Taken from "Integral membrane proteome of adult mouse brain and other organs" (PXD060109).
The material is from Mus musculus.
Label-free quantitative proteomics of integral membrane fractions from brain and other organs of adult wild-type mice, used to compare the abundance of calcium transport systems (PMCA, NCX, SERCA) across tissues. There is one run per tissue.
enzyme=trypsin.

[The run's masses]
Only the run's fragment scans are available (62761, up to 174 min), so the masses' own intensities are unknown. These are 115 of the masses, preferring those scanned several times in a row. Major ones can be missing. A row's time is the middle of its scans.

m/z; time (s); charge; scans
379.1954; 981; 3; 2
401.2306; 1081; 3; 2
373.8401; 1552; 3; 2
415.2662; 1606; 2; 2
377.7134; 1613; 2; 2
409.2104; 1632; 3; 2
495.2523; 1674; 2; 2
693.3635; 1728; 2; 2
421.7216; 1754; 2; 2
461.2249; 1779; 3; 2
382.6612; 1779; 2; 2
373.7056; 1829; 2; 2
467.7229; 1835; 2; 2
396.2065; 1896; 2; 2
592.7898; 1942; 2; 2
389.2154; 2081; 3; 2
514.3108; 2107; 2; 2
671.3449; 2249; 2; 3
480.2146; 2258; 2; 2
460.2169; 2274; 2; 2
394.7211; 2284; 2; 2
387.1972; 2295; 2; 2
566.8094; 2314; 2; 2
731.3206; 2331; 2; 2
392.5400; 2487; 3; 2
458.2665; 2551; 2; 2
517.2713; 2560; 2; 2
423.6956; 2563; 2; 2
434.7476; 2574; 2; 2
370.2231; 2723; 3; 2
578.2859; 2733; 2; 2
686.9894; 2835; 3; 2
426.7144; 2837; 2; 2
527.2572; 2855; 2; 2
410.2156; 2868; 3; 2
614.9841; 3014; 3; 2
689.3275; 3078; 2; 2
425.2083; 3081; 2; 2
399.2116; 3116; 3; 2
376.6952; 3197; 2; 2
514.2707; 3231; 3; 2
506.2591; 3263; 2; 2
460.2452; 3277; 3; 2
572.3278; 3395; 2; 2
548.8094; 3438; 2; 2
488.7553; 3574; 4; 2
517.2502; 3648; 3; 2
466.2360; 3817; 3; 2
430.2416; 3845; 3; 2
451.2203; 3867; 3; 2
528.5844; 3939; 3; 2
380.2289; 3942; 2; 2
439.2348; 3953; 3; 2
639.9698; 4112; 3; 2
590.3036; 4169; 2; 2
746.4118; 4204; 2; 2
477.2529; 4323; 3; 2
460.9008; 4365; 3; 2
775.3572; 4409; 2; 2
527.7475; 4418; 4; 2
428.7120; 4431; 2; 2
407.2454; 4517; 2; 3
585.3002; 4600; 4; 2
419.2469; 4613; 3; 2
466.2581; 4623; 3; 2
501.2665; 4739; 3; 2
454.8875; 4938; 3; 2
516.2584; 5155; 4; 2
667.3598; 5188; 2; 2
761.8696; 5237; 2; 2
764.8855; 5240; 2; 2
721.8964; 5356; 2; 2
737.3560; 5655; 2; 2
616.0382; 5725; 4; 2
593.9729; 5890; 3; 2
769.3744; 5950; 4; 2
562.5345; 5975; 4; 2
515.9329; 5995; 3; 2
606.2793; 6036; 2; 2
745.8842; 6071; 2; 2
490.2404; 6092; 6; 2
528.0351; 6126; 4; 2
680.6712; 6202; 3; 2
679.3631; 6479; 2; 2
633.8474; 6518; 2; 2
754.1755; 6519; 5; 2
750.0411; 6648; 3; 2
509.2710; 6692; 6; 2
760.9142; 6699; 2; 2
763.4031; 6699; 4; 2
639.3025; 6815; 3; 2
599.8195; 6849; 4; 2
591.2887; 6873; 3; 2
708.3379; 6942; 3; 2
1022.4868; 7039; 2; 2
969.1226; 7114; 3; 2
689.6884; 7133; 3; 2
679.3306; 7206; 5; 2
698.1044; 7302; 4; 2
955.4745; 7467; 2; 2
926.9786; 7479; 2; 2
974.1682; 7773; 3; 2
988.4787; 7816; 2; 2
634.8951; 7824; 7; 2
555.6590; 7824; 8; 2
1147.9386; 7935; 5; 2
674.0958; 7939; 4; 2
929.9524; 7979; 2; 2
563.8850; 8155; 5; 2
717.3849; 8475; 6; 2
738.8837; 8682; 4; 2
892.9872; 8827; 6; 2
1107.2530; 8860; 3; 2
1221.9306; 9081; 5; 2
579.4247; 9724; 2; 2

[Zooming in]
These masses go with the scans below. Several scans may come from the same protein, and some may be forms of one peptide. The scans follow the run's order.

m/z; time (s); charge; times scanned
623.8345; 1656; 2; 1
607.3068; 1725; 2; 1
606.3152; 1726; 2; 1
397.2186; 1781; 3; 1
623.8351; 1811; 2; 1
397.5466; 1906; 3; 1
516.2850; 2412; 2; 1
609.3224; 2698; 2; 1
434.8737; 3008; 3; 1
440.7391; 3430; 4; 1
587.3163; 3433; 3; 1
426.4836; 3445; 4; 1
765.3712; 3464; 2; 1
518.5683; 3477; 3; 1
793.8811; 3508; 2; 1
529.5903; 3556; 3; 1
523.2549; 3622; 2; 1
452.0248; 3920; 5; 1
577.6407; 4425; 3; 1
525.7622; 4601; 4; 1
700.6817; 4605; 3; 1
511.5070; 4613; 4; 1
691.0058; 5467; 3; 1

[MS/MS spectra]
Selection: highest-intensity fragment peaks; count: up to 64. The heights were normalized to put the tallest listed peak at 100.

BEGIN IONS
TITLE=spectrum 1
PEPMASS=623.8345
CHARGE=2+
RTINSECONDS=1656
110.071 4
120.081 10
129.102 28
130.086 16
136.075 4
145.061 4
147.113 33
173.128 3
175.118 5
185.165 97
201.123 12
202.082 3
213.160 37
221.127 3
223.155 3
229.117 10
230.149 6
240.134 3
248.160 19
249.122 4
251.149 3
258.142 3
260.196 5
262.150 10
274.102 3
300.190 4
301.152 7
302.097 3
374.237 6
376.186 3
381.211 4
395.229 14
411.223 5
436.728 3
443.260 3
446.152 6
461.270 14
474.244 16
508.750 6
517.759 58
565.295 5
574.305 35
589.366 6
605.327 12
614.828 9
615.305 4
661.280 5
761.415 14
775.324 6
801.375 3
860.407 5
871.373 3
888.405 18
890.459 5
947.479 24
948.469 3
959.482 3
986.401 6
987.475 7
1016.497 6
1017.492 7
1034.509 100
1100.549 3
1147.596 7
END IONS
Top hit: VLSGED[+57.0215]KSNIK
Assignment confidence: likely
Competing matches: n/a
Protein: Hemoglobin subunit alpha (Hba, P01942) (or a close relative), if the peptide is right
Fragment matches: 129.10: y1-H2O; 130.09: y1-NH3; 145.06: int SG; 147.11: y1; 173.13: int LS-CO; 185.17: a2; 201.12: int LS; 202.08: int SN; 213.16: b2; 260.20: y2; 274.10: int SGE; 300.19: b3; 301.15: int D[+57.0215]K; 302.10: int ED[+57.0215]; 374.24: y3; 381.21: y6^2; 436.73: y7-H2O^2; 443.26: y4-H2O; 446.15: int SGED[+57.0215]; 461.27: y4; 474.24: y8^2; 508.75: y9-H2O^2; 517.76: y9^2; 565.30: y10-H2O^2; 574.31: y10^2; 589.37: y5; 614.83: precursor-H2O^2; 761.42: y6; 890.46: y7; 947.48: y8; 959.48: a9; 987.48: b9; 1016.50: y9-H2O; 1017.49: y9-NH3; 1034.51: y9; 1100.55: b10; 1147.60: y10

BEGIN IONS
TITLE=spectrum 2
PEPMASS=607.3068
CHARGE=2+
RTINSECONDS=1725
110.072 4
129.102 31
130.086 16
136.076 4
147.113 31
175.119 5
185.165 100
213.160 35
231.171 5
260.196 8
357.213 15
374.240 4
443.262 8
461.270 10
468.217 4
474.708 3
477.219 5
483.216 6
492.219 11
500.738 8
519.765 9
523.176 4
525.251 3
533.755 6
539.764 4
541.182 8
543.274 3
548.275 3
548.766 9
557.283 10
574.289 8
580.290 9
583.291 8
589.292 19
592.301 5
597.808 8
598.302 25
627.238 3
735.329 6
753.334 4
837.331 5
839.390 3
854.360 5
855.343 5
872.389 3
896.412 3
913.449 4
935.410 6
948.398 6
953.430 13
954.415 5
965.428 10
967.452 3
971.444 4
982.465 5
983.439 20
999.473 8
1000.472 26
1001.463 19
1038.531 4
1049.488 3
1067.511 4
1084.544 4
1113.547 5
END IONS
Top hit: VLSGEDKSNIK with an aluminium ion in place of three protons (+23.958 Da); the site is not settled
Assignment confidence: very likely
Competing matches: n/a
Protein: Hemoglobin subunit alpha (Hba, P01942) (or a close relative)
Fragment matches: 129.10: y1-H2O; 130.09: y1-NH3; 147.11: y1; 185.17: a2; 213.16: b2; 260.20: y2; 357.21: b4; 374.24: y3; 443.26: y4-H2O; 461.27: y4; 492.22: y9-H2O^2; 525.25: b10-H2O^2; 548.77: y10-H2O^2; 598.30: precursor-H2O^2; 735.33: b7-H2O; 753.33: b7; 839.39: y7-H2O; 896.41: y8-H2O; 954.42: b9; 983.44: y9-H2O; 1001.46: y9; 1049.49: b10-H2O; 1067.51: b10

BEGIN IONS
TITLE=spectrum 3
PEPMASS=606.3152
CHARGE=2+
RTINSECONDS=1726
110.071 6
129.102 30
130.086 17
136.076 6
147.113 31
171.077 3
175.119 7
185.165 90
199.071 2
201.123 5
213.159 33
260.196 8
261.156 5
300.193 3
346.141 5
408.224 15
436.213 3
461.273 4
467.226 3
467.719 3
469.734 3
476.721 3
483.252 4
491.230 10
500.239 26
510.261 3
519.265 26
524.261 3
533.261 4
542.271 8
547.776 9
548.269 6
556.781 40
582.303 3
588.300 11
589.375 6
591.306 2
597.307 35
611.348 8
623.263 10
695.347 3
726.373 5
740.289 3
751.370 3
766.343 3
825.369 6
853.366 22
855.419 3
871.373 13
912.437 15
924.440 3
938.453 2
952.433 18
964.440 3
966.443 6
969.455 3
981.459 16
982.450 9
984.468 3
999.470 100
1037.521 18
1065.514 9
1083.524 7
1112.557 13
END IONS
Compared with scan 2, the neutral mass is about 1.98 Da lighter. Shared peaks include scan 2's b2, y1, y2 and y4. Moved by the same mass: that scan's b9 to 952.43, b10 to 1065.51, y9 to 999.47.
Top hit: VLSGEDKSNIK and a sodium ion in place of a proton (+21.982 Da), position not fixed by the fragments
Assignment confidence: very likely
Competing matches: n/a
Protein: Hemoglobin subunit alpha (Hba, P01942) (or a close relative)
Fragment matches: 129.10: y1-H2O; 130.09: y1-NH3; 147.11: y1; 185.17: a2; 201.12: int LS; 213.16: b2; 260.20: y2; 300.19: b3; 461.27: y4; 467.72: b9-H2O^2; 476.72: b9^2; 491.23: y9-H2O^2; 500.24: y9^2; 524.26: b10-H2O^2; 533.26: b10^2; 547.78: y10-H2O^2; 548.27: y10-NH3^2; 556.78: y10^2; 597.31: precursor-H2O^2; 623.26: b6; 726.37: y6; 855.42: y7; 912.44: y8; 924.44: a9; 952.43: b9; 981.46: y9-H2O; 982.45: y9-NH3; 999.47: y9; 1037.52: a10; 1065.51: b10; 1112.56: y10

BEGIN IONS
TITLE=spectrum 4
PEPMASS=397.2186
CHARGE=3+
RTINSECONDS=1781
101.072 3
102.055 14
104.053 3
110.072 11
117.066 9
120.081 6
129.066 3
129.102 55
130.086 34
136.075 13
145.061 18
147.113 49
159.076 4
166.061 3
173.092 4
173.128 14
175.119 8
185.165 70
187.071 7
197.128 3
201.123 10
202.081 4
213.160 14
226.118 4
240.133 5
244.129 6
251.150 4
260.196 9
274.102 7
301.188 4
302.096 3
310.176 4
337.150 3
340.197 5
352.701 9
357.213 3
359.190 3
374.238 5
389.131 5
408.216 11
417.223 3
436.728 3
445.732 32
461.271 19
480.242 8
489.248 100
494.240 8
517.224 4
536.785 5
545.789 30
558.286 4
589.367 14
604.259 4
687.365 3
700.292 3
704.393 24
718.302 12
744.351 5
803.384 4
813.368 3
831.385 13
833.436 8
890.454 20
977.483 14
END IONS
Relative to scan 3, the neutral mass is about 21.98 Da lighter. Recurring here: scan 3's b2, y1, y2 and y4. Shifted by that mass, divided by the ion's charge: that scan's y6 to 704.39, y7 to 833.44, y8 to 890.45, y9 to 977.48, y9^2 to 489.25.
Top hit: VLSGEDKSNIK
Assignment confidence: near certain
Competing matches: n/a
Protein: Hemoglobin subunit alpha (Hba, P01942) (or a close relative)
Fragment matches: 102.06: E immonium; 117.07: int SG-CO; 129.10: y1-H2O; 130.09: y1-NH3; 145.06: int SG; 147.11: y1; 159.08: int GE-CO; 173.13: int LS-CO; 185.17: a2; 187.07: int GE; 201.12: int LS; 202.08: int SN; 213.16: b2; 244.13: int DK; 260.20: y2; 274.10: int SGE; 302.10: int GED; 352.70: y6^2; 357.21: b4; 374.24: y3; 389.13: int SGED; 408.22: y7-H2O^2; 417.22: y7^2; 436.73: y8-H2O^2; 445.73: y8^2; 461.27: y4; 480.24: y9-H2O^2; 489.25: y9^2; 536.79: y10-H2O^2; 545.79: y10^2; 589.37: y5; 687.37: y6-NH3; 704.39: y6; 833.44: y7; 890.45: y8; 977.48: y9

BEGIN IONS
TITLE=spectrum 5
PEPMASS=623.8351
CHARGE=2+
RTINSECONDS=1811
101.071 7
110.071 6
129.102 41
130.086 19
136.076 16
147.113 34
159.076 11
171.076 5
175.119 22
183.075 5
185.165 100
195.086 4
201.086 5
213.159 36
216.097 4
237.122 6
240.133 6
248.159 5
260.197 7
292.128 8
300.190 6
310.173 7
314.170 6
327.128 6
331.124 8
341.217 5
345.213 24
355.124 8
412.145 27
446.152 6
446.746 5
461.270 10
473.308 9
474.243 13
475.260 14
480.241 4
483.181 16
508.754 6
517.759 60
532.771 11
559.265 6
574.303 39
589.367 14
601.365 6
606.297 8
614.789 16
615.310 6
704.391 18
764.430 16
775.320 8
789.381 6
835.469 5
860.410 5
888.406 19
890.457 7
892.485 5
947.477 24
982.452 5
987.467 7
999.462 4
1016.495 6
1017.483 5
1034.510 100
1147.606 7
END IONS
Compared with scan 4, the neutral mass is about 57.02 Da heavier. Recurring here: that scan's b2, y1, y2, y4, y5 and y6. Moved by the same mass, divided by the ion's charge: scan 4's y7 to 890.46, y8 to 947.48, y8^2 to 474.24, y9 to 1034.51, y9^2 to 517.76.
Top hit: VLSGE[+57.0215]DKSNIK
Assignment confidence: likely
Competing matches: n/a
Protein: Hemoglobin subunit alpha (Hba, P01942) (or a close relative), if the peptide is right
Fragment matches: 129.10: y1-H2O; 130.09: y1-NH3; 147.11: y1; 185.17: a2; 213.16: b2; 260.20: y2; 300.19: b3; 331.12: int SGE[+57.0215]; 446.15: int SGE[+57.0215]D; 461.27: y4; 474.24: y8^2; 508.75: y9-H2O^2; 517.76: y9^2; 574.30: y10^2; 589.37: y5; 704.39: y6; 890.46: y7; 947.48: y8; 987.47: b9; 1016.50: y9-H2O; 1017.48: y9-NH3; 1034.51: y9

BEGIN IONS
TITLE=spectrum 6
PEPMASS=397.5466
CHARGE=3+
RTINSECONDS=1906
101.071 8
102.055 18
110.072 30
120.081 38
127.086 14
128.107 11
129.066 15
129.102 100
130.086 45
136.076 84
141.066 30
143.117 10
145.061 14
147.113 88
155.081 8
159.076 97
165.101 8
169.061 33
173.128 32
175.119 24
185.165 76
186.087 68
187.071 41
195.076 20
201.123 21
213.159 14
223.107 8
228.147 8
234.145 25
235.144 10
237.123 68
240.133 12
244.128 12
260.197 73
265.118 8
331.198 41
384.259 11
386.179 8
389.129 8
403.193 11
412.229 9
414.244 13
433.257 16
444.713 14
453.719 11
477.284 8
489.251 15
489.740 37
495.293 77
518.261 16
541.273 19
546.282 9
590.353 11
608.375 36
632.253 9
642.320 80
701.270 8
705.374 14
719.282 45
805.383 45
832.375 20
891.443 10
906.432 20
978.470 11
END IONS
Against scan 4, the neutral mass is about 0.98 Da heavier. Recurring here: that scan's b2, y1 and y2. Moved by the same mass, divided by the ion's charge: scan 4's y5 to 590.35, y6 to 705.37, y8 to 891.44, y9 to 978.47, y9^2 to 489.74.
Top hit: VLSGEDKSN[+0.9840]IK
Assignment confidence: near certain
Competing matches: n/a
Protein: Hemoglobin subunit alpha (Hba, P01942) (or a close relative)
Fragment matches: 102.06: E immonium; 129.10: y1-H2O; 130.09: y1-NH3; 147.11: y1; 185.17: a2; 213.16: b2; 260.20: y2; 389.13: int SGED; 489.74: y9^2; 546.28: y10^2; 590.35: y5; 705.37: y6; 891.44: y8; 978.47: y9

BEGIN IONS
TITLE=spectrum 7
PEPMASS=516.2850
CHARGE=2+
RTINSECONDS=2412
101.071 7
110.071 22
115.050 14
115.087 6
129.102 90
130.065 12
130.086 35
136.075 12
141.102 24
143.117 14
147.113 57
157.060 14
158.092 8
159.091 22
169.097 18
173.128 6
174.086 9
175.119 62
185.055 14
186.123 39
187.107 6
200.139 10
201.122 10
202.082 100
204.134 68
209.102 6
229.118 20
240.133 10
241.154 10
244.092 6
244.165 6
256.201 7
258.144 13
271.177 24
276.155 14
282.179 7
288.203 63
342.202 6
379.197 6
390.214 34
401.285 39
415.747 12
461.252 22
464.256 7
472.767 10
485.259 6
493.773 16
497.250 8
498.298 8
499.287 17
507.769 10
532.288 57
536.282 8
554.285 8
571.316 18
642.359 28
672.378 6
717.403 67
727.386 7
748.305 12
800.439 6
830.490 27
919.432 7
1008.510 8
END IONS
Top hit: SNIK[+57.0215]AAWGK
Assignment confidence: very likely
Competing matches: n/a
Protein: Hemoglobin subunit alpha (Hba, P01942) (or a close relative)
Fragment matches: 129.10: y1-H2O; 130.09: y1-NH3; 147.11: y1; 159.09: W immonium; 174.09: a2; 185.06: b2-NH3; 186.12: y2-H2O; 187.11: y2-NH3; 202.08: b2; 204.13: y2; 390.21: y3; 415.75: y7^2; 461.25: y4; 464.26: y8-NH3^2; 472.77: y8^2; 507.77: precursor-NH3^2; 532.29: y5; 571.32: b5; 642.36: b6; 717.40: y6; 830.49: y7

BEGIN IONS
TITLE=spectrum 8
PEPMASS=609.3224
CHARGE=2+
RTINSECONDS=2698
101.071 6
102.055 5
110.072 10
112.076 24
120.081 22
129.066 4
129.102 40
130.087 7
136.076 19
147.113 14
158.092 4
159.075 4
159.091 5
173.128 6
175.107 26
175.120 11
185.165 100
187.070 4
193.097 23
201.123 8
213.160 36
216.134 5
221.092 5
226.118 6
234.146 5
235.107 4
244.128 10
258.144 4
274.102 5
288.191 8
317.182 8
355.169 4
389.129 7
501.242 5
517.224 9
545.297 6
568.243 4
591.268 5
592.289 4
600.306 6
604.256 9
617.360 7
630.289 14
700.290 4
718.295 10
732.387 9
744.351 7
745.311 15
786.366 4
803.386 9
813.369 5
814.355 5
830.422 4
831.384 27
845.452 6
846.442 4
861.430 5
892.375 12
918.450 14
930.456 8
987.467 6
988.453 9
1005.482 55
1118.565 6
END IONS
Top hit: no peptide assigned

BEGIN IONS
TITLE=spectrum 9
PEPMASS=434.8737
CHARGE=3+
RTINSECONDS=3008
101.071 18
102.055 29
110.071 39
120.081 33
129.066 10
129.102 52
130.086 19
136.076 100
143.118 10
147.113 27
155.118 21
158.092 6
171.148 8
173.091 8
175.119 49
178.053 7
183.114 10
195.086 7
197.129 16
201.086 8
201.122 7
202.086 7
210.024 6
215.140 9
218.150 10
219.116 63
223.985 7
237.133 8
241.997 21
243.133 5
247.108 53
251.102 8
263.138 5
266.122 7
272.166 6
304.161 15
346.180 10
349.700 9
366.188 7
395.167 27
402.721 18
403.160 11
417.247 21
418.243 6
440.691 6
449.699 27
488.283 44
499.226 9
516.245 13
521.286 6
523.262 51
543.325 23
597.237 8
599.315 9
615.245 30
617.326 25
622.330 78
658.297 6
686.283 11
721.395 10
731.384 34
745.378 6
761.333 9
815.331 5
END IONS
Top hit: HGAEYGAEALER
Assignment confidence: near certain
Competing matches: n/a
Protein: Hemoglobin subunit alpha (Hba, P01942) (or a close relative)
Fragment matches: 102.06: E immonium; 110.07: H immonium; 136.08: Y immonium; 158.09: y1-NH3; 175.12: y1; 195.09: b2; 266.12: b3; 304.16: y2; 395.17: b4; 417.25: y3; 488.28: y4; 597.24: b6-H2O; 599.32: y5-H2O; 615.25: b6; 617.33: y5; 658.30: a7; 686.28: b7; 745.38: y7; 815.33: b8

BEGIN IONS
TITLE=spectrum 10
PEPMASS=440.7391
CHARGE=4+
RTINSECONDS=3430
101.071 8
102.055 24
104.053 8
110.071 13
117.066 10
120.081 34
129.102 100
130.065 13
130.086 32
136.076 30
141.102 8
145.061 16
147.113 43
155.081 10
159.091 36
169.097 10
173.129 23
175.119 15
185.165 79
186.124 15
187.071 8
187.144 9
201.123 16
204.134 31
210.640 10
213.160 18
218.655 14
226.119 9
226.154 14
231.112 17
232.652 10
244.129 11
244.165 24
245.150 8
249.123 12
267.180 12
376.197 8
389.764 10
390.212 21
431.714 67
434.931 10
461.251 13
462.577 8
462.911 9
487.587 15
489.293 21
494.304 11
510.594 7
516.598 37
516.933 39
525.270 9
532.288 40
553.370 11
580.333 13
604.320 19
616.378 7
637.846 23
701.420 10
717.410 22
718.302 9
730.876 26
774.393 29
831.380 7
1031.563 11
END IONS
Compared with scan 4, the neutral mass is about 570.29 Da heavier. The peaks in common include that scan's b2 and y1. Moved by the same mass, divided by the ion's charge: that scan's y4 to 1031.56 (y9 here), y6^2 to 637.85 (y11^2 here), y8^2 to 730.88 (y13^2 here), y9^2 to 774.39 (y14^2 here).
Top hit: VLSGEDKSNIK[+57.0215]AAWGK
Assignment confidence: very likely
Competing matches: n/a
Protein: Hemoglobin subunit alpha (Hba, P01942) (or a close relative)
Fragment matches: 102.06: E immonium; 129.10: y1-H2O; 130.09: y1-NH3; 147.11: y1; 159.09: W immonium; 185.17: a2; 186.12: y2-H2O; 204.13: y2; 213.16: b2; 390.21: y3; 461.25: y4; 487.59: y13^3; 516.60: y14^3; 516.93: y14^3 iso1; 532.29: y5; 580.33: y10^2; 637.85: y11^2; 717.41: y6; 730.88: y13^2; 774.39: y14^2; 1031.56: y9

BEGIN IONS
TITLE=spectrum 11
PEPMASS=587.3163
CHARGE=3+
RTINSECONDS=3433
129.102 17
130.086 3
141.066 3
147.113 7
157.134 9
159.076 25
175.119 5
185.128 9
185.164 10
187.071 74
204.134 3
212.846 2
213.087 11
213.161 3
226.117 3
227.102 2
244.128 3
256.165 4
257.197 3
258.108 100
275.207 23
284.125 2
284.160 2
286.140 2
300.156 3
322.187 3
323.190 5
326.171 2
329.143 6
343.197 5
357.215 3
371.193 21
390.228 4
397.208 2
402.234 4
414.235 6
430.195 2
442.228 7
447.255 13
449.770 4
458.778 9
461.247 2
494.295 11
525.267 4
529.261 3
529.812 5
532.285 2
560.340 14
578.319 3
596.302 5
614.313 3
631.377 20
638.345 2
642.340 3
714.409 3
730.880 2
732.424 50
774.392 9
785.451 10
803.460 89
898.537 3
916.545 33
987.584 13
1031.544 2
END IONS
Top hit: VLSGEDKSNIK[+57.0215]AAWGK
Assignment confidence: long shot
Competing matches: VLSGEDK[+57.0215]SNIKAAWGK (long shot)
Protein: Hemoglobin subunit alpha (Hba, P01942) (or a close relative), if the peptide is right
Fragment matches, assuming the first: 129.10: y1-H2O; 130.09: y1-NH3; 147.11: y1; 185.16: a2; 204.13: y2; 213.16: b2; 357.22: b4; 461.25: y4; 532.29: y5; 730.88: y13^2; 774.39: y14^2; 1031.54: y9

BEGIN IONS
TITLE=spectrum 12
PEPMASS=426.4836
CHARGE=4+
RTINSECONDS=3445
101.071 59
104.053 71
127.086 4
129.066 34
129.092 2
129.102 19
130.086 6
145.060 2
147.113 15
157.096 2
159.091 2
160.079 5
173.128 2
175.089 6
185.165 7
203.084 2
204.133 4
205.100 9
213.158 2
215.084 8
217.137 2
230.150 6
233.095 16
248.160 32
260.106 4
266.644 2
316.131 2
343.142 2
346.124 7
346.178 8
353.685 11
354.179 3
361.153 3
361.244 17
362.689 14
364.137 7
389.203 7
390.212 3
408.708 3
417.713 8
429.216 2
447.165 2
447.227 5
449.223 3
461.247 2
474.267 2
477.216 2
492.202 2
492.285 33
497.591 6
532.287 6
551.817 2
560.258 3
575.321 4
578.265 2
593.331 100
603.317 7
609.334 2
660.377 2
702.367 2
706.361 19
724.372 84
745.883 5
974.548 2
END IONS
Relative to scan 10, this peptide measures about 57.02 Da lighter. Shared peaks include scan 10's b2, y1, y2, y3, y4 and y5. Shifted by that mass, divided by the ion's charge: scan 10's y6 to 660.38, y9 to 974.55, y10^2 to 551.82, y11^2 to 609.33, y13^2 to 702.37.
Top hit: VLSGEDKSNIKAAWGK
Assignment confidence: very likely
Competing matches: n/a
Protein: Hemoglobin subunit alpha (Hba, P01942) (or a close relative)
Fragment matches: 129.10: y1-H2O; 130.09: y1-NH3; 147.11: y1; 159.09: W immonium; 185.17: a2; 204.13: y2; 213.16: b2; 266.64: y5^2; 390.21: y3; 408.71: b8^2; 461.25: y4; 497.59: y14^3; 532.29: y5; 551.82: y10^2; 609.33: y11^2; 660.38: y6; 702.37: y13^2; 745.88: y14^2; 974.55: y9
Probable second peptide in the scan: GAMTMLTK [z=2] - 129.07: b2; 248.16: y2; 260.11: b3; 361.15: b4; 361.24: y3; 492.29: y4; 593.33: y5; 724.37: y6

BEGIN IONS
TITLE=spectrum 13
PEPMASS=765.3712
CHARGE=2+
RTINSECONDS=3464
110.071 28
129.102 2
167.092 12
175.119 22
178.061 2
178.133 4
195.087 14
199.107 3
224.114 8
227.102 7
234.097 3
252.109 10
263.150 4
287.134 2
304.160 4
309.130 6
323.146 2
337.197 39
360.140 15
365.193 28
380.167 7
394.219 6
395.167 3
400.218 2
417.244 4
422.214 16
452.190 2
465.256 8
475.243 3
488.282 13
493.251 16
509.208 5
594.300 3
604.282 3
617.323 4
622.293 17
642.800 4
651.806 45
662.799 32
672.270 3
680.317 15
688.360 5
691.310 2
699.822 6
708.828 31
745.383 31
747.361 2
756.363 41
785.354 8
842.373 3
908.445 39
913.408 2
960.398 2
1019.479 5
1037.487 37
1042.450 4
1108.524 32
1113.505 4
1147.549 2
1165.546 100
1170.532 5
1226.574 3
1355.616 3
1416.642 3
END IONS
Against scan 9, this peptide measures about 227.13 Da heavier. The peaks in common include scan 9's y1, y2, y3, y4, y5 and y7. Shifted by that mass: that scan's b2 to 422.21 (b5 here), b3 to 493.25 (b6 here), b4 to 622.29 (b7 here), b6 to 842.37 (b9 here), b7 to 913.41 (b10 here).
Top hit: IGGHGAEYGAEALER
Assignment confidence: near certain
Competing matches: n/a
Protein: Hemoglobin subunit alpha (Hba, P01942) (or a close relative)
Fragment matches: 110.07: H immonium; 167.09: int GH-CO; 175.12: y1; 195.09: int GH; 252.11: int GGH; 287.13: y2-NH3; 304.16: y2; 309.13: int GGHG; 323.15: int GHGA; 337.20: a4; 365.19: b4; 394.22: a5; 395.17: int HGAE; 400.22: y3-NH3; 417.24: y3; 422.21: b5; 465.26: a6; 475.24: b6-H2O; 488.28: y4; 493.25: b6; 594.30: a7; 604.28: b7-H2O; 617.32: y5; 622.29: b7; 642.80: y12-H2O^2; 651.81: y12^2; 680.32: y13^2; 688.36: y6; 699.82: y14-H2O^2; 708.83: y14^2; 745.38: y7; 756.36: precursor-H2O^2; 785.35: b8; 842.37: b9; 908.45: y8; 913.41: b10; 1019.48: y9-H2O; 1037.49: y9; 1042.45: b11; 1108.52: y10; 1165.55: y11; 1226.57: b13; 1355.62: b14; 1416.64: y14

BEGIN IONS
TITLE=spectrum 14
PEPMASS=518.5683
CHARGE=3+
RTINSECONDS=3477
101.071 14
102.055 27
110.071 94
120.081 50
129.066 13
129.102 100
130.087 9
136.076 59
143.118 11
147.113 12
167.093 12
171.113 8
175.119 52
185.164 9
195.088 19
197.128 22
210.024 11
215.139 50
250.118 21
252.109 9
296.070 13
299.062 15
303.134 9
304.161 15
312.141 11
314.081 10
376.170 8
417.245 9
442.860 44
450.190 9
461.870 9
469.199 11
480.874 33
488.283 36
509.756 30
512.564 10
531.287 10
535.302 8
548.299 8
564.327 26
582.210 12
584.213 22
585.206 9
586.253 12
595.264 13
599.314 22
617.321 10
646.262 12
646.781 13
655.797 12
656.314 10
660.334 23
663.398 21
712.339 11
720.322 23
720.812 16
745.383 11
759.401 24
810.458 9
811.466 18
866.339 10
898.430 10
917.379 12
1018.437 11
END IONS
Relative to scan 13, the neutral mass is about 23.96 Da heavier. Shared peaks include scan 13's y1, y2, y3, y4, y5 and y7. Shifted by that mass, divided by the ion's charge: scan 13's b9 to 866.34, y14^2 to 720.81.
Top hit: IGGHGAEYGAEALER + an aluminium ion in place of three protons (+23.958 Da) (site open)
Assignment confidence: very likely
Competing matches: n/a
Protein: Hemoglobin subunit alpha (Hba, P01942) (or a close relative)
Fragment matches: 102.06: E immonium; 110.07: H immonium; 136.08: Y immonium; 143.12: a2; 171.11: b2; 175.12: y1; 252.11: int GGH; 304.16: y2; 417.25: y3; 442.86: y12^3; 461.87: y13^3; 480.87: y14^3; 488.28: y4; 512.56: precursor-H2O^3; 586.25: y11-H2O^2; 595.26: y11^2; 599.31: y5-H2O; 617.32: y5; 720.81: y14^2; 745.38: y7; 866.34: b9

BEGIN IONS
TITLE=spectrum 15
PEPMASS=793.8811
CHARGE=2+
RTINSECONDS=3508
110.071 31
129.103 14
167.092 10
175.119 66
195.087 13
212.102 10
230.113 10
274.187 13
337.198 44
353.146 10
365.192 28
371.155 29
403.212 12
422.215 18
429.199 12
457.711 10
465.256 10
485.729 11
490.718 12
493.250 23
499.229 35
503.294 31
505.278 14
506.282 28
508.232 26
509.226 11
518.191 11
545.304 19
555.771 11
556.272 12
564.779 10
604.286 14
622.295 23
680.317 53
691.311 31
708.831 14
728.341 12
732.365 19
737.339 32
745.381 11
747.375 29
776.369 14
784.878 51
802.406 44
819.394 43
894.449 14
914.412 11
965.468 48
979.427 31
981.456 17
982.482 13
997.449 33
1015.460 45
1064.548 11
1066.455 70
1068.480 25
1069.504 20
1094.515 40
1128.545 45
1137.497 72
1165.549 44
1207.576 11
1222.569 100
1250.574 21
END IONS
Relative to scan 13, the neutral mass is about 57.02 Da heavier. The peaks in common include scan 13's b4, b5, b6, b7 and y1. Shifted by that mass: scan 13's y4 to 545.30, y6 to 745.38, y7 to 802.41, y8 to 965.47, y9 to 1094.52.
Top hit: IGGHGAEYGAEALE[+57.0215]R
Assignment confidence: likely
Competing matches: n/a
Protein: Hemoglobin subunit alpha (Hba, P01942) (or a close relative), if the peptide is right
Fragment matches: 110.07: H immonium; 167.09: int GH-CO; 175.12: y1; 195.09: int GH; 337.20: a4; 365.19: b4; 422.22: b5; 465.26: a6; 493.25: b6; 545.30: y4; 604.29: b7-H2O; 622.30: b7; 680.32: y12^2; 708.83: y13^2; 728.34: y14-H2O^2; 737.34: y14^2; 745.38: y6; 784.88: precursor-H2O^2; 802.41: y7; 965.47: y8; 1094.52: y9; 1165.55: y10; 1222.57: y11

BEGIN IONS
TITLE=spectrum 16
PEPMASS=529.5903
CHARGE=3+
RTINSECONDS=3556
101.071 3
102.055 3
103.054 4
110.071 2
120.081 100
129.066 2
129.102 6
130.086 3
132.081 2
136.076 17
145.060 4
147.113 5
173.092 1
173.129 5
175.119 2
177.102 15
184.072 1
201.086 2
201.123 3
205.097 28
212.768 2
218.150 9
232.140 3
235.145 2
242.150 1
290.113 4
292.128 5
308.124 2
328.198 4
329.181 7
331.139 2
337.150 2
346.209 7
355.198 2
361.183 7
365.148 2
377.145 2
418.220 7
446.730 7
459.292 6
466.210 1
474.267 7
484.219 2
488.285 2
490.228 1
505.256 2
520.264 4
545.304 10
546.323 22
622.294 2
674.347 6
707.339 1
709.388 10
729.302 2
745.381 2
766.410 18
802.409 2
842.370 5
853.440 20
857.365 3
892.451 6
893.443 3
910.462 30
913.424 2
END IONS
Top hit: IGGHGAEYGAEALE[+57.0215]R
Assignment confidence: toss-up
Competing matches: n/a
Protein: Hemoglobin subunit alpha (Hba, P01942) (or a close relative), if the peptide is right
Fragment matches: 102.06: E immonium; 110.07: H immonium; 136.08: Y immonium; 175.12: y1; 361.18: y2; 474.27: y3; 545.30: y4; 622.29: b7; 674.35: y5; 745.38: y6; 802.41: y7; 913.42: b10

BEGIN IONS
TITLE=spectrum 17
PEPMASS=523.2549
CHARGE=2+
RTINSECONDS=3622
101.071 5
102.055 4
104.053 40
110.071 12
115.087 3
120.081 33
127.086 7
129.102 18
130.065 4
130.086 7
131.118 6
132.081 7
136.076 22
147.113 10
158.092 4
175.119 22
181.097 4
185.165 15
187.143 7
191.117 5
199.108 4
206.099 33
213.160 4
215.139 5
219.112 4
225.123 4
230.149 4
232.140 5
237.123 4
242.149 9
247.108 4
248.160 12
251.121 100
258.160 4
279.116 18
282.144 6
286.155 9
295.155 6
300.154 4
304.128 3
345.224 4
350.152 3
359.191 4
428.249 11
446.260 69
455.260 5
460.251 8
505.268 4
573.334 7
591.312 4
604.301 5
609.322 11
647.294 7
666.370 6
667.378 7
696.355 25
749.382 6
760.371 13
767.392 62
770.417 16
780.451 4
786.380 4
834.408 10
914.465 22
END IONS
Top hit: unknown

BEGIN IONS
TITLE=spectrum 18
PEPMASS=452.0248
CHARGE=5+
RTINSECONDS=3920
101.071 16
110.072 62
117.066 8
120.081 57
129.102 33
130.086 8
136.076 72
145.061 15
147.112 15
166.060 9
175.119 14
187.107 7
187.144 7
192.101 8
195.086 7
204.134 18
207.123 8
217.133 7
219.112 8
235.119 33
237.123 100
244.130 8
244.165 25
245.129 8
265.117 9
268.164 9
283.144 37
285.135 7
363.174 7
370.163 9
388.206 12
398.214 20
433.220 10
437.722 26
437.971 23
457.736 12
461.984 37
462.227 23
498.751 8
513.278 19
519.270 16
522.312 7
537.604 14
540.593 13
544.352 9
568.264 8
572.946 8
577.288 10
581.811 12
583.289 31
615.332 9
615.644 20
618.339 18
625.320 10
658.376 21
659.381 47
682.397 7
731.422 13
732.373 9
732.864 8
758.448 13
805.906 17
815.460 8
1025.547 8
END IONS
Top hit: TYFPHFDVSHGSAQVK[+57.0215]GHGK
Assignment confidence: likely
Competing matches: TYFPHFDVSHGSAQVKGH[+57.0215]GK (long shot)
Protein: Hemoglobin subunit alpha (Hba, P01942) (or a close relative), if the peptide is right
Fragment matches, assuming the first: 101.07: Q immonium; 110.07: H immonium; 117.07: int GS-CO; 120.08: F immonium; 129.10: y1-H2O; 130.09: y1-NH3; 136.08: Y immonium; 145.06: int GS; 147.11: y1; 187.11: y2-NH3; 195.09: int HG; 204.13: y2; 207.12: int PH-CO; 217.13: int FP-CO; 235.12: int PH; 237.12: a2; 245.13: int FP; 265.12: b2; 285.14: int HF; 388.21: y11^3; 398.21: y4; 513.28: y10^2; 537.60: y15^3; 581.81: y11^2; 583.29: y16^3; 615.64: y17^3; 625.32: y12^2; 682.40: y6; 732.37: y14^2; 805.91: y15^2; 1025.55: y10

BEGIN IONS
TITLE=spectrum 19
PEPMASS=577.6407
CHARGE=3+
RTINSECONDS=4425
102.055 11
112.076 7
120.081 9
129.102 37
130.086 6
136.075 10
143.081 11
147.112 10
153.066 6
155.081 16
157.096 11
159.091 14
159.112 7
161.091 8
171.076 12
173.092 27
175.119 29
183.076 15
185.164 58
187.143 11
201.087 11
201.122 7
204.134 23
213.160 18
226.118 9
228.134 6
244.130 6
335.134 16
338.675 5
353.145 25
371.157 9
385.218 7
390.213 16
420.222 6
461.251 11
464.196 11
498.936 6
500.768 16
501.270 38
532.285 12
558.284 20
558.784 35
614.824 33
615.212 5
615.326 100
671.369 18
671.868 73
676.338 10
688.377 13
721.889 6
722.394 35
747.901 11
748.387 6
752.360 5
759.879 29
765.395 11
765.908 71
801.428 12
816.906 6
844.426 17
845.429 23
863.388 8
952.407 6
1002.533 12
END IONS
Compared with scan 12, this peptide measures about 27.99 Da heavier. The peaks in common include scan 12's b2, y1, y2, y3, y4 and y5. Shifted by that mass, divided by the ion's charge: that scan's y6 to 688.38, y9 to 1002.53, y14^2 to 759.88.
Top hit: VLSGEDKSNIK[+27.9949]AAWGK
Assignment confidence: very likely
Competing matches: n/a
Protein: Hemoglobin subunit alpha (Hba, P01942) (or a close relative)
Fragment matches: 102.06: E immonium; 129.10: y1-H2O; 130.09: y1-NH3; 147.11: y1; 159.09: W immonium; 185.16: a2; 204.13: y2; 213.16: b2; 390.21: y3; 461.25: y4; 532.29: y5; 614.82: y11-NH3^2; 688.38: y6; 759.88: y14^2; 1002.53: y9

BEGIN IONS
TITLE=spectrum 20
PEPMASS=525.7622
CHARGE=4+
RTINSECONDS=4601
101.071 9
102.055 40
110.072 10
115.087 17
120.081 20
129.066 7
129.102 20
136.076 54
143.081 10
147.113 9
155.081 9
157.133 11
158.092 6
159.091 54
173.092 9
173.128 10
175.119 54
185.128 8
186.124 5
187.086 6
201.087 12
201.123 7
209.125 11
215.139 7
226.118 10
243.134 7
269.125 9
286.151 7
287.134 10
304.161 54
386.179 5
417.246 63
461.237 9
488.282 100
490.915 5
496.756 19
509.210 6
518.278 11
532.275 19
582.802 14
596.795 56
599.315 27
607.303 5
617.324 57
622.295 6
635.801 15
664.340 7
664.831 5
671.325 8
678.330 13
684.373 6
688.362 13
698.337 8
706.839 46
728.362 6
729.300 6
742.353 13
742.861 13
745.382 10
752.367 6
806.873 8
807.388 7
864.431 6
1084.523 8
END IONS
Top hit: [+57.0215]-AAWGKIGGHGAEYGAEALER
Assignment confidence: long shot
Competing matches: AAWGKIGGH[+57.0215]GAEYGAEALER (long shot); AAWGK[+57.0215]IGGHGAEYGAEALER (long shot)
Protein: Hemoglobin subunit alpha (Hba, P01942) (or a close relative), if the peptide is right
Fragment matches, assuming the first: 101.07: a1; 102.06: E immonium; 110.07: H immonium; 129.07: b1; 136.08: Y immonium; 157.13: int AL-CO; 158.09: y1-NH3; 159.09: W immonium; 173.09: int AE-CO; 175.12: y1; 185.13: int AL; 186.12: int GK; 201.09: int AE; 209.13: y3^2; 215.14: int LE-CO; 243.13: int LE; 286.15: b5^2; 287.13: y2-NH3; 304.16: y2; 386.18: b3; 417.25: y3; 488.28: y4; 496.76: b10^2; 532.28: b11^2; 596.80: b12^2; 599.32: y5-H2O; 617.32: y5; 678.33: b13^2; 688.36: y6; 706.84: b14^2; 728.36: y7-NH3; 742.35: b15^2; 742.86: b15^2 iso1; 745.38: y7; 806.87: b16^2

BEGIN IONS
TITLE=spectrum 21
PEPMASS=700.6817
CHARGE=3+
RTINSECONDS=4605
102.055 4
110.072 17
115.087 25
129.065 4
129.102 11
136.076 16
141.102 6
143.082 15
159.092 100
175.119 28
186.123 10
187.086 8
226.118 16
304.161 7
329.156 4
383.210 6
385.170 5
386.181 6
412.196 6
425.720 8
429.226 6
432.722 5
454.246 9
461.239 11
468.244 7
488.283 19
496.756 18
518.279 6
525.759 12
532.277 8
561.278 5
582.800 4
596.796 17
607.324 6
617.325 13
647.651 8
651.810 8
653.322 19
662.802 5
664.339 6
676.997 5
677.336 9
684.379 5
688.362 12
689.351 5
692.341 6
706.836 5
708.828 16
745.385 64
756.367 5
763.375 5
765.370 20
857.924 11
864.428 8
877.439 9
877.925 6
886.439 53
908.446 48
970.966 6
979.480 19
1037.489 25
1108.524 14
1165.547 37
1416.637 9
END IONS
Against scan 13, the neutral mass is about 570.30 Da heavier. The peaks in common include scan 13's y7, y8, y9, y10, y11, y12^2, y14 and y14^2.
Top hit: AAWGK[+57.0215]IGGHGAEYGAEALER
Assignment confidence: very likely
Competing matches: n/a
Protein: Hemoglobin subunit alpha (Hba, P01942) (or a close relative)
Fragment matches: 102.06: E immonium; 110.07: H immonium; 115.09: a2; 129.07: int GA; 136.08: Y immonium; 143.08: b2; 159.09: W immonium; 175.12: y1; 304.16: y2; 329.16: b3; 386.18: b4; 429.23: int WGK[+57.0215]; 468.24: b9^2; 488.28: y4; 496.76: b10^2; 532.28: b11^2; 596.80: b12^2; 617.33: y5; 651.81: y12^2; 653.32: y18^3; 677.00: y19^3; 677.34: y19^3 iso1; 684.38: b6; 688.36: y6; 706.84: b14^2; 708.83: y14^2; 745.39: y7; 756.37: y15-H2O^2; 765.37: y15^2; 857.92: y16^2; 877.44: y17-H2O^2; 877.93: y17-NH3^2; 886.44: y17^2; 908.45: y8; 970.97: y18-NH3^2; 979.48: y18^2; 1037.49: y9; 1108.52: y10; 1165.55: y11; 1416.64: y14

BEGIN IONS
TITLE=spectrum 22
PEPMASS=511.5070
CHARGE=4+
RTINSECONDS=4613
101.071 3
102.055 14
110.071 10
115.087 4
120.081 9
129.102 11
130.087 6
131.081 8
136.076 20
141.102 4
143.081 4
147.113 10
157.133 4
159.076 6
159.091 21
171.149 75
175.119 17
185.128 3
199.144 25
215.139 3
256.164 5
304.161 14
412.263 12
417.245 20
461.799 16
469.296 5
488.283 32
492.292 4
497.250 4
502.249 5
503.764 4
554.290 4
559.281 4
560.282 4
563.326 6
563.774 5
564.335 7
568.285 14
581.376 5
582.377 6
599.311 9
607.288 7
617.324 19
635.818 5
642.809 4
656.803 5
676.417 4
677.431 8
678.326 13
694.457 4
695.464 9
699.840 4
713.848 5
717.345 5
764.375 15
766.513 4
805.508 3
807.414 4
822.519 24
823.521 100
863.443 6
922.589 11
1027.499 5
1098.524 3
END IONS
Against scan 21, the neutral mass is about 57.02 Da lighter. The peaks in common include that scan's b2, y1, y2, y4 and y5. Shifted by that mass, divided by the ion's charge: that scan's b11^2 to 503.76, b12^2 to 568.29, b14^2 to 678.33.
Top hit: AAWGKIGGHGAEYGAEALER
Assignment confidence: likely
Competing matches: AAWGKVGGHAAEYGAEALER (long shot)
Protein: Hemoglobin subunit alpha (Hba, P01942) (or a close relative), if the peptide is right
Fragment matches, assuming the first: 102.06: E immonium; 110.07: H immonium; 115.09: a2; 136.08: Y immonium; 143.08: b2; 159.09: W immonium; 175.12: y1; 304.16: y2; 417.25: y3; 488.28: y4; 497.25: b5-NH3; 503.76: b11^2; 559.28: b12-H2O^2; 568.29: b12^2; 599.31: y5-H2O; 617.32: y5; 678.33: b14^2; 713.85: b15^2
Probable second peptide in the scan: VVGALLHALK [z=2] - 147.11: y1; 199.14: b2; 256.16: b3; 581.38: y5; 694.46: y6; 822.52: y8

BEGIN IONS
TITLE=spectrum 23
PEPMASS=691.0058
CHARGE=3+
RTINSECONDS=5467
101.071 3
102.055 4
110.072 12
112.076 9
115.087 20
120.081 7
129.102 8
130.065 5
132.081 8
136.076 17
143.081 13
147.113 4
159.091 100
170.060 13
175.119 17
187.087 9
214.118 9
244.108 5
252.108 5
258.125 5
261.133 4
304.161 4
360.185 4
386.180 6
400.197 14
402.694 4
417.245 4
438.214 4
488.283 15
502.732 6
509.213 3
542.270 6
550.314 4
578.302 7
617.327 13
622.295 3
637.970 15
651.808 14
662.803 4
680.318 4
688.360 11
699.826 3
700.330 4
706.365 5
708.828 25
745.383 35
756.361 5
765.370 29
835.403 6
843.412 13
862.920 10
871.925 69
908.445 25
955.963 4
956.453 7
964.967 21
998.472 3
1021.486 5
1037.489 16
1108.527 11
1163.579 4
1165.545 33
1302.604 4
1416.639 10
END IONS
Relative to scan 21, this peptide measures about 29.03 Da lighter. Shared peaks include scan 21's y8, y9, y10, y11, y12^2, y14, y14^2 and y15^2. Shifted by that mass, divided by the ion's charge: that scan's y16^2 to 843.41, y17^2 to 871.93, y18^2 to 964.97.
Top hit: AAWGK[+27.9949]IGGHGAEYGAEALER
Assignment confidence: very likely
Competing matches: n/a
Protein: Hemoglobin subunit alpha (Hba, P01942) (or a close relative)
Fragment matches: 102.06: E immonium; 110.07: H immonium; 115.09: a2; 136.08: Y immonium; 143.08: b2; 159.09: W immonium; 175.12: y1; 214.12: int GK[+27.9949]; 244.11: int WG; 252.11: int GGH; 258.13: int AW; 304.16: y2; 386.18: b4; 400.20: int WGK[+27.9949]; 417.25: y3; 488.28: y4; 542.27: b5; 617.33: y5; 651.81: y12^2; 680.32: y13^2; 688.36: y6; 699.83: y14-H2O^2; 700.33: y14-H2O^2 iso1; 708.83: y14^2; 745.38: y7; 756.36: y15-H2O^2; 765.37: y15^2; 843.41: y16^2; 862.92: y17-H2O^2; 871.93: y17^2; 908.45: y8; 955.96: y18-H2O^2; 956.45: y18-NH3^2; 964.97: y18^2; 1037.49: y9; 1108.53: y10; 1165.55: y11; 1302.60: y12; 1416.64: y14

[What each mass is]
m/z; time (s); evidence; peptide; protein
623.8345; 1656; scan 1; VLSGED[+57.0215]KSNIK (uncertain); Hba (or a close relative), if the peptide is right
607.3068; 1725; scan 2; VLSGEDKSNIK, carrying an aluminium ion in place of three protons (+23.958 Da) at an undetermined site; Hba (or a close relative)
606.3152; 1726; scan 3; VLSGEDKSNIK plus a sodium ion in place of a proton (+21.982 Da), site not determined; Hba (or a close relative)
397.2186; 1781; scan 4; VLSGEDKSNIK; Hba (or a close relative)
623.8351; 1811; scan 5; VLSGE[+57.0215]DKSNIK (uncertain); Hba (or a close relative), if the peptide is right
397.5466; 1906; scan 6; VLSGEDKSN[+0.9840]IK; Hba (or a close relative)
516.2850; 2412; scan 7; SNIK[+57.0215]AAWGK; Hba (or a close relative)
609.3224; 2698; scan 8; not assigned; -
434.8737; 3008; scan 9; HGAEYGAEALER; Hba (or a close relative)
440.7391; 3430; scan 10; VLSGEDKSNIK[+57.0215]AAWGK; Hba (or a close relative)
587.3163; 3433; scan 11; VLSGEDKSNIK[+57.0215]AAWGK (only a guess); Hba (or a close relative), if the peptide is right
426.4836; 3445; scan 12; VLSGEDKSNIKAAWGK; Hba (or a close relative)
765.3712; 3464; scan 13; IGGHGAEYGAEALER; Hba (or a close relative)
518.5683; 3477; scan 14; IGGHGAEYGAEALER plus an aluminium ion in place of three protons (+23.958 Da), site not determined; Hba (or a close relative)
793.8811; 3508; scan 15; IGGHGAEYGAEALE[+57.0215]R (uncertain); Hba (or a close relative), if the peptide is right
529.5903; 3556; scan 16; IGGHGAEYGAEALE[+57.0215]R (only a guess); Hba (or a close relative), if the peptide is right
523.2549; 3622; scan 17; not assigned; -
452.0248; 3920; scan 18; TYFPHFDVSHGSAQVK[+57.0215]GHGK (uncertain); Hba (or a close relative), if the peptide is right
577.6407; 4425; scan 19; VLSGEDKSNIK[+27.9949]AAWGK; Hba (or a close relative)
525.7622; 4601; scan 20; [+57.0215]-AAWGKIGGHGAEYGAEALER (only a guess); Hba (or a close relative), if the peptide is right
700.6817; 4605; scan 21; AAWGK[+57.0215]IGGHGAEYGAEALER; Hba (or a close relative)
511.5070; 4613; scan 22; AAWGKIGGHGAEYGAEALER (uncertain); Hba (or a close relative), if the peptide is right
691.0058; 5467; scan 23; AAWGK[+27.9949]IGGHGAEYGAEALER; Hba (or a close relative)

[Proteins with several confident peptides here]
- Scans 2, 3, 4, 6, 7, 9, 10, 12, 13, 14, 19, 21 and 23: 6 peptides of Hemoglobin subunit alpha (Hba, P01942). These scans cover residues 2-32 of its 142 residues. Scans 1, 5, 11, 15, 16, 18, 20 and 22 may belong here too.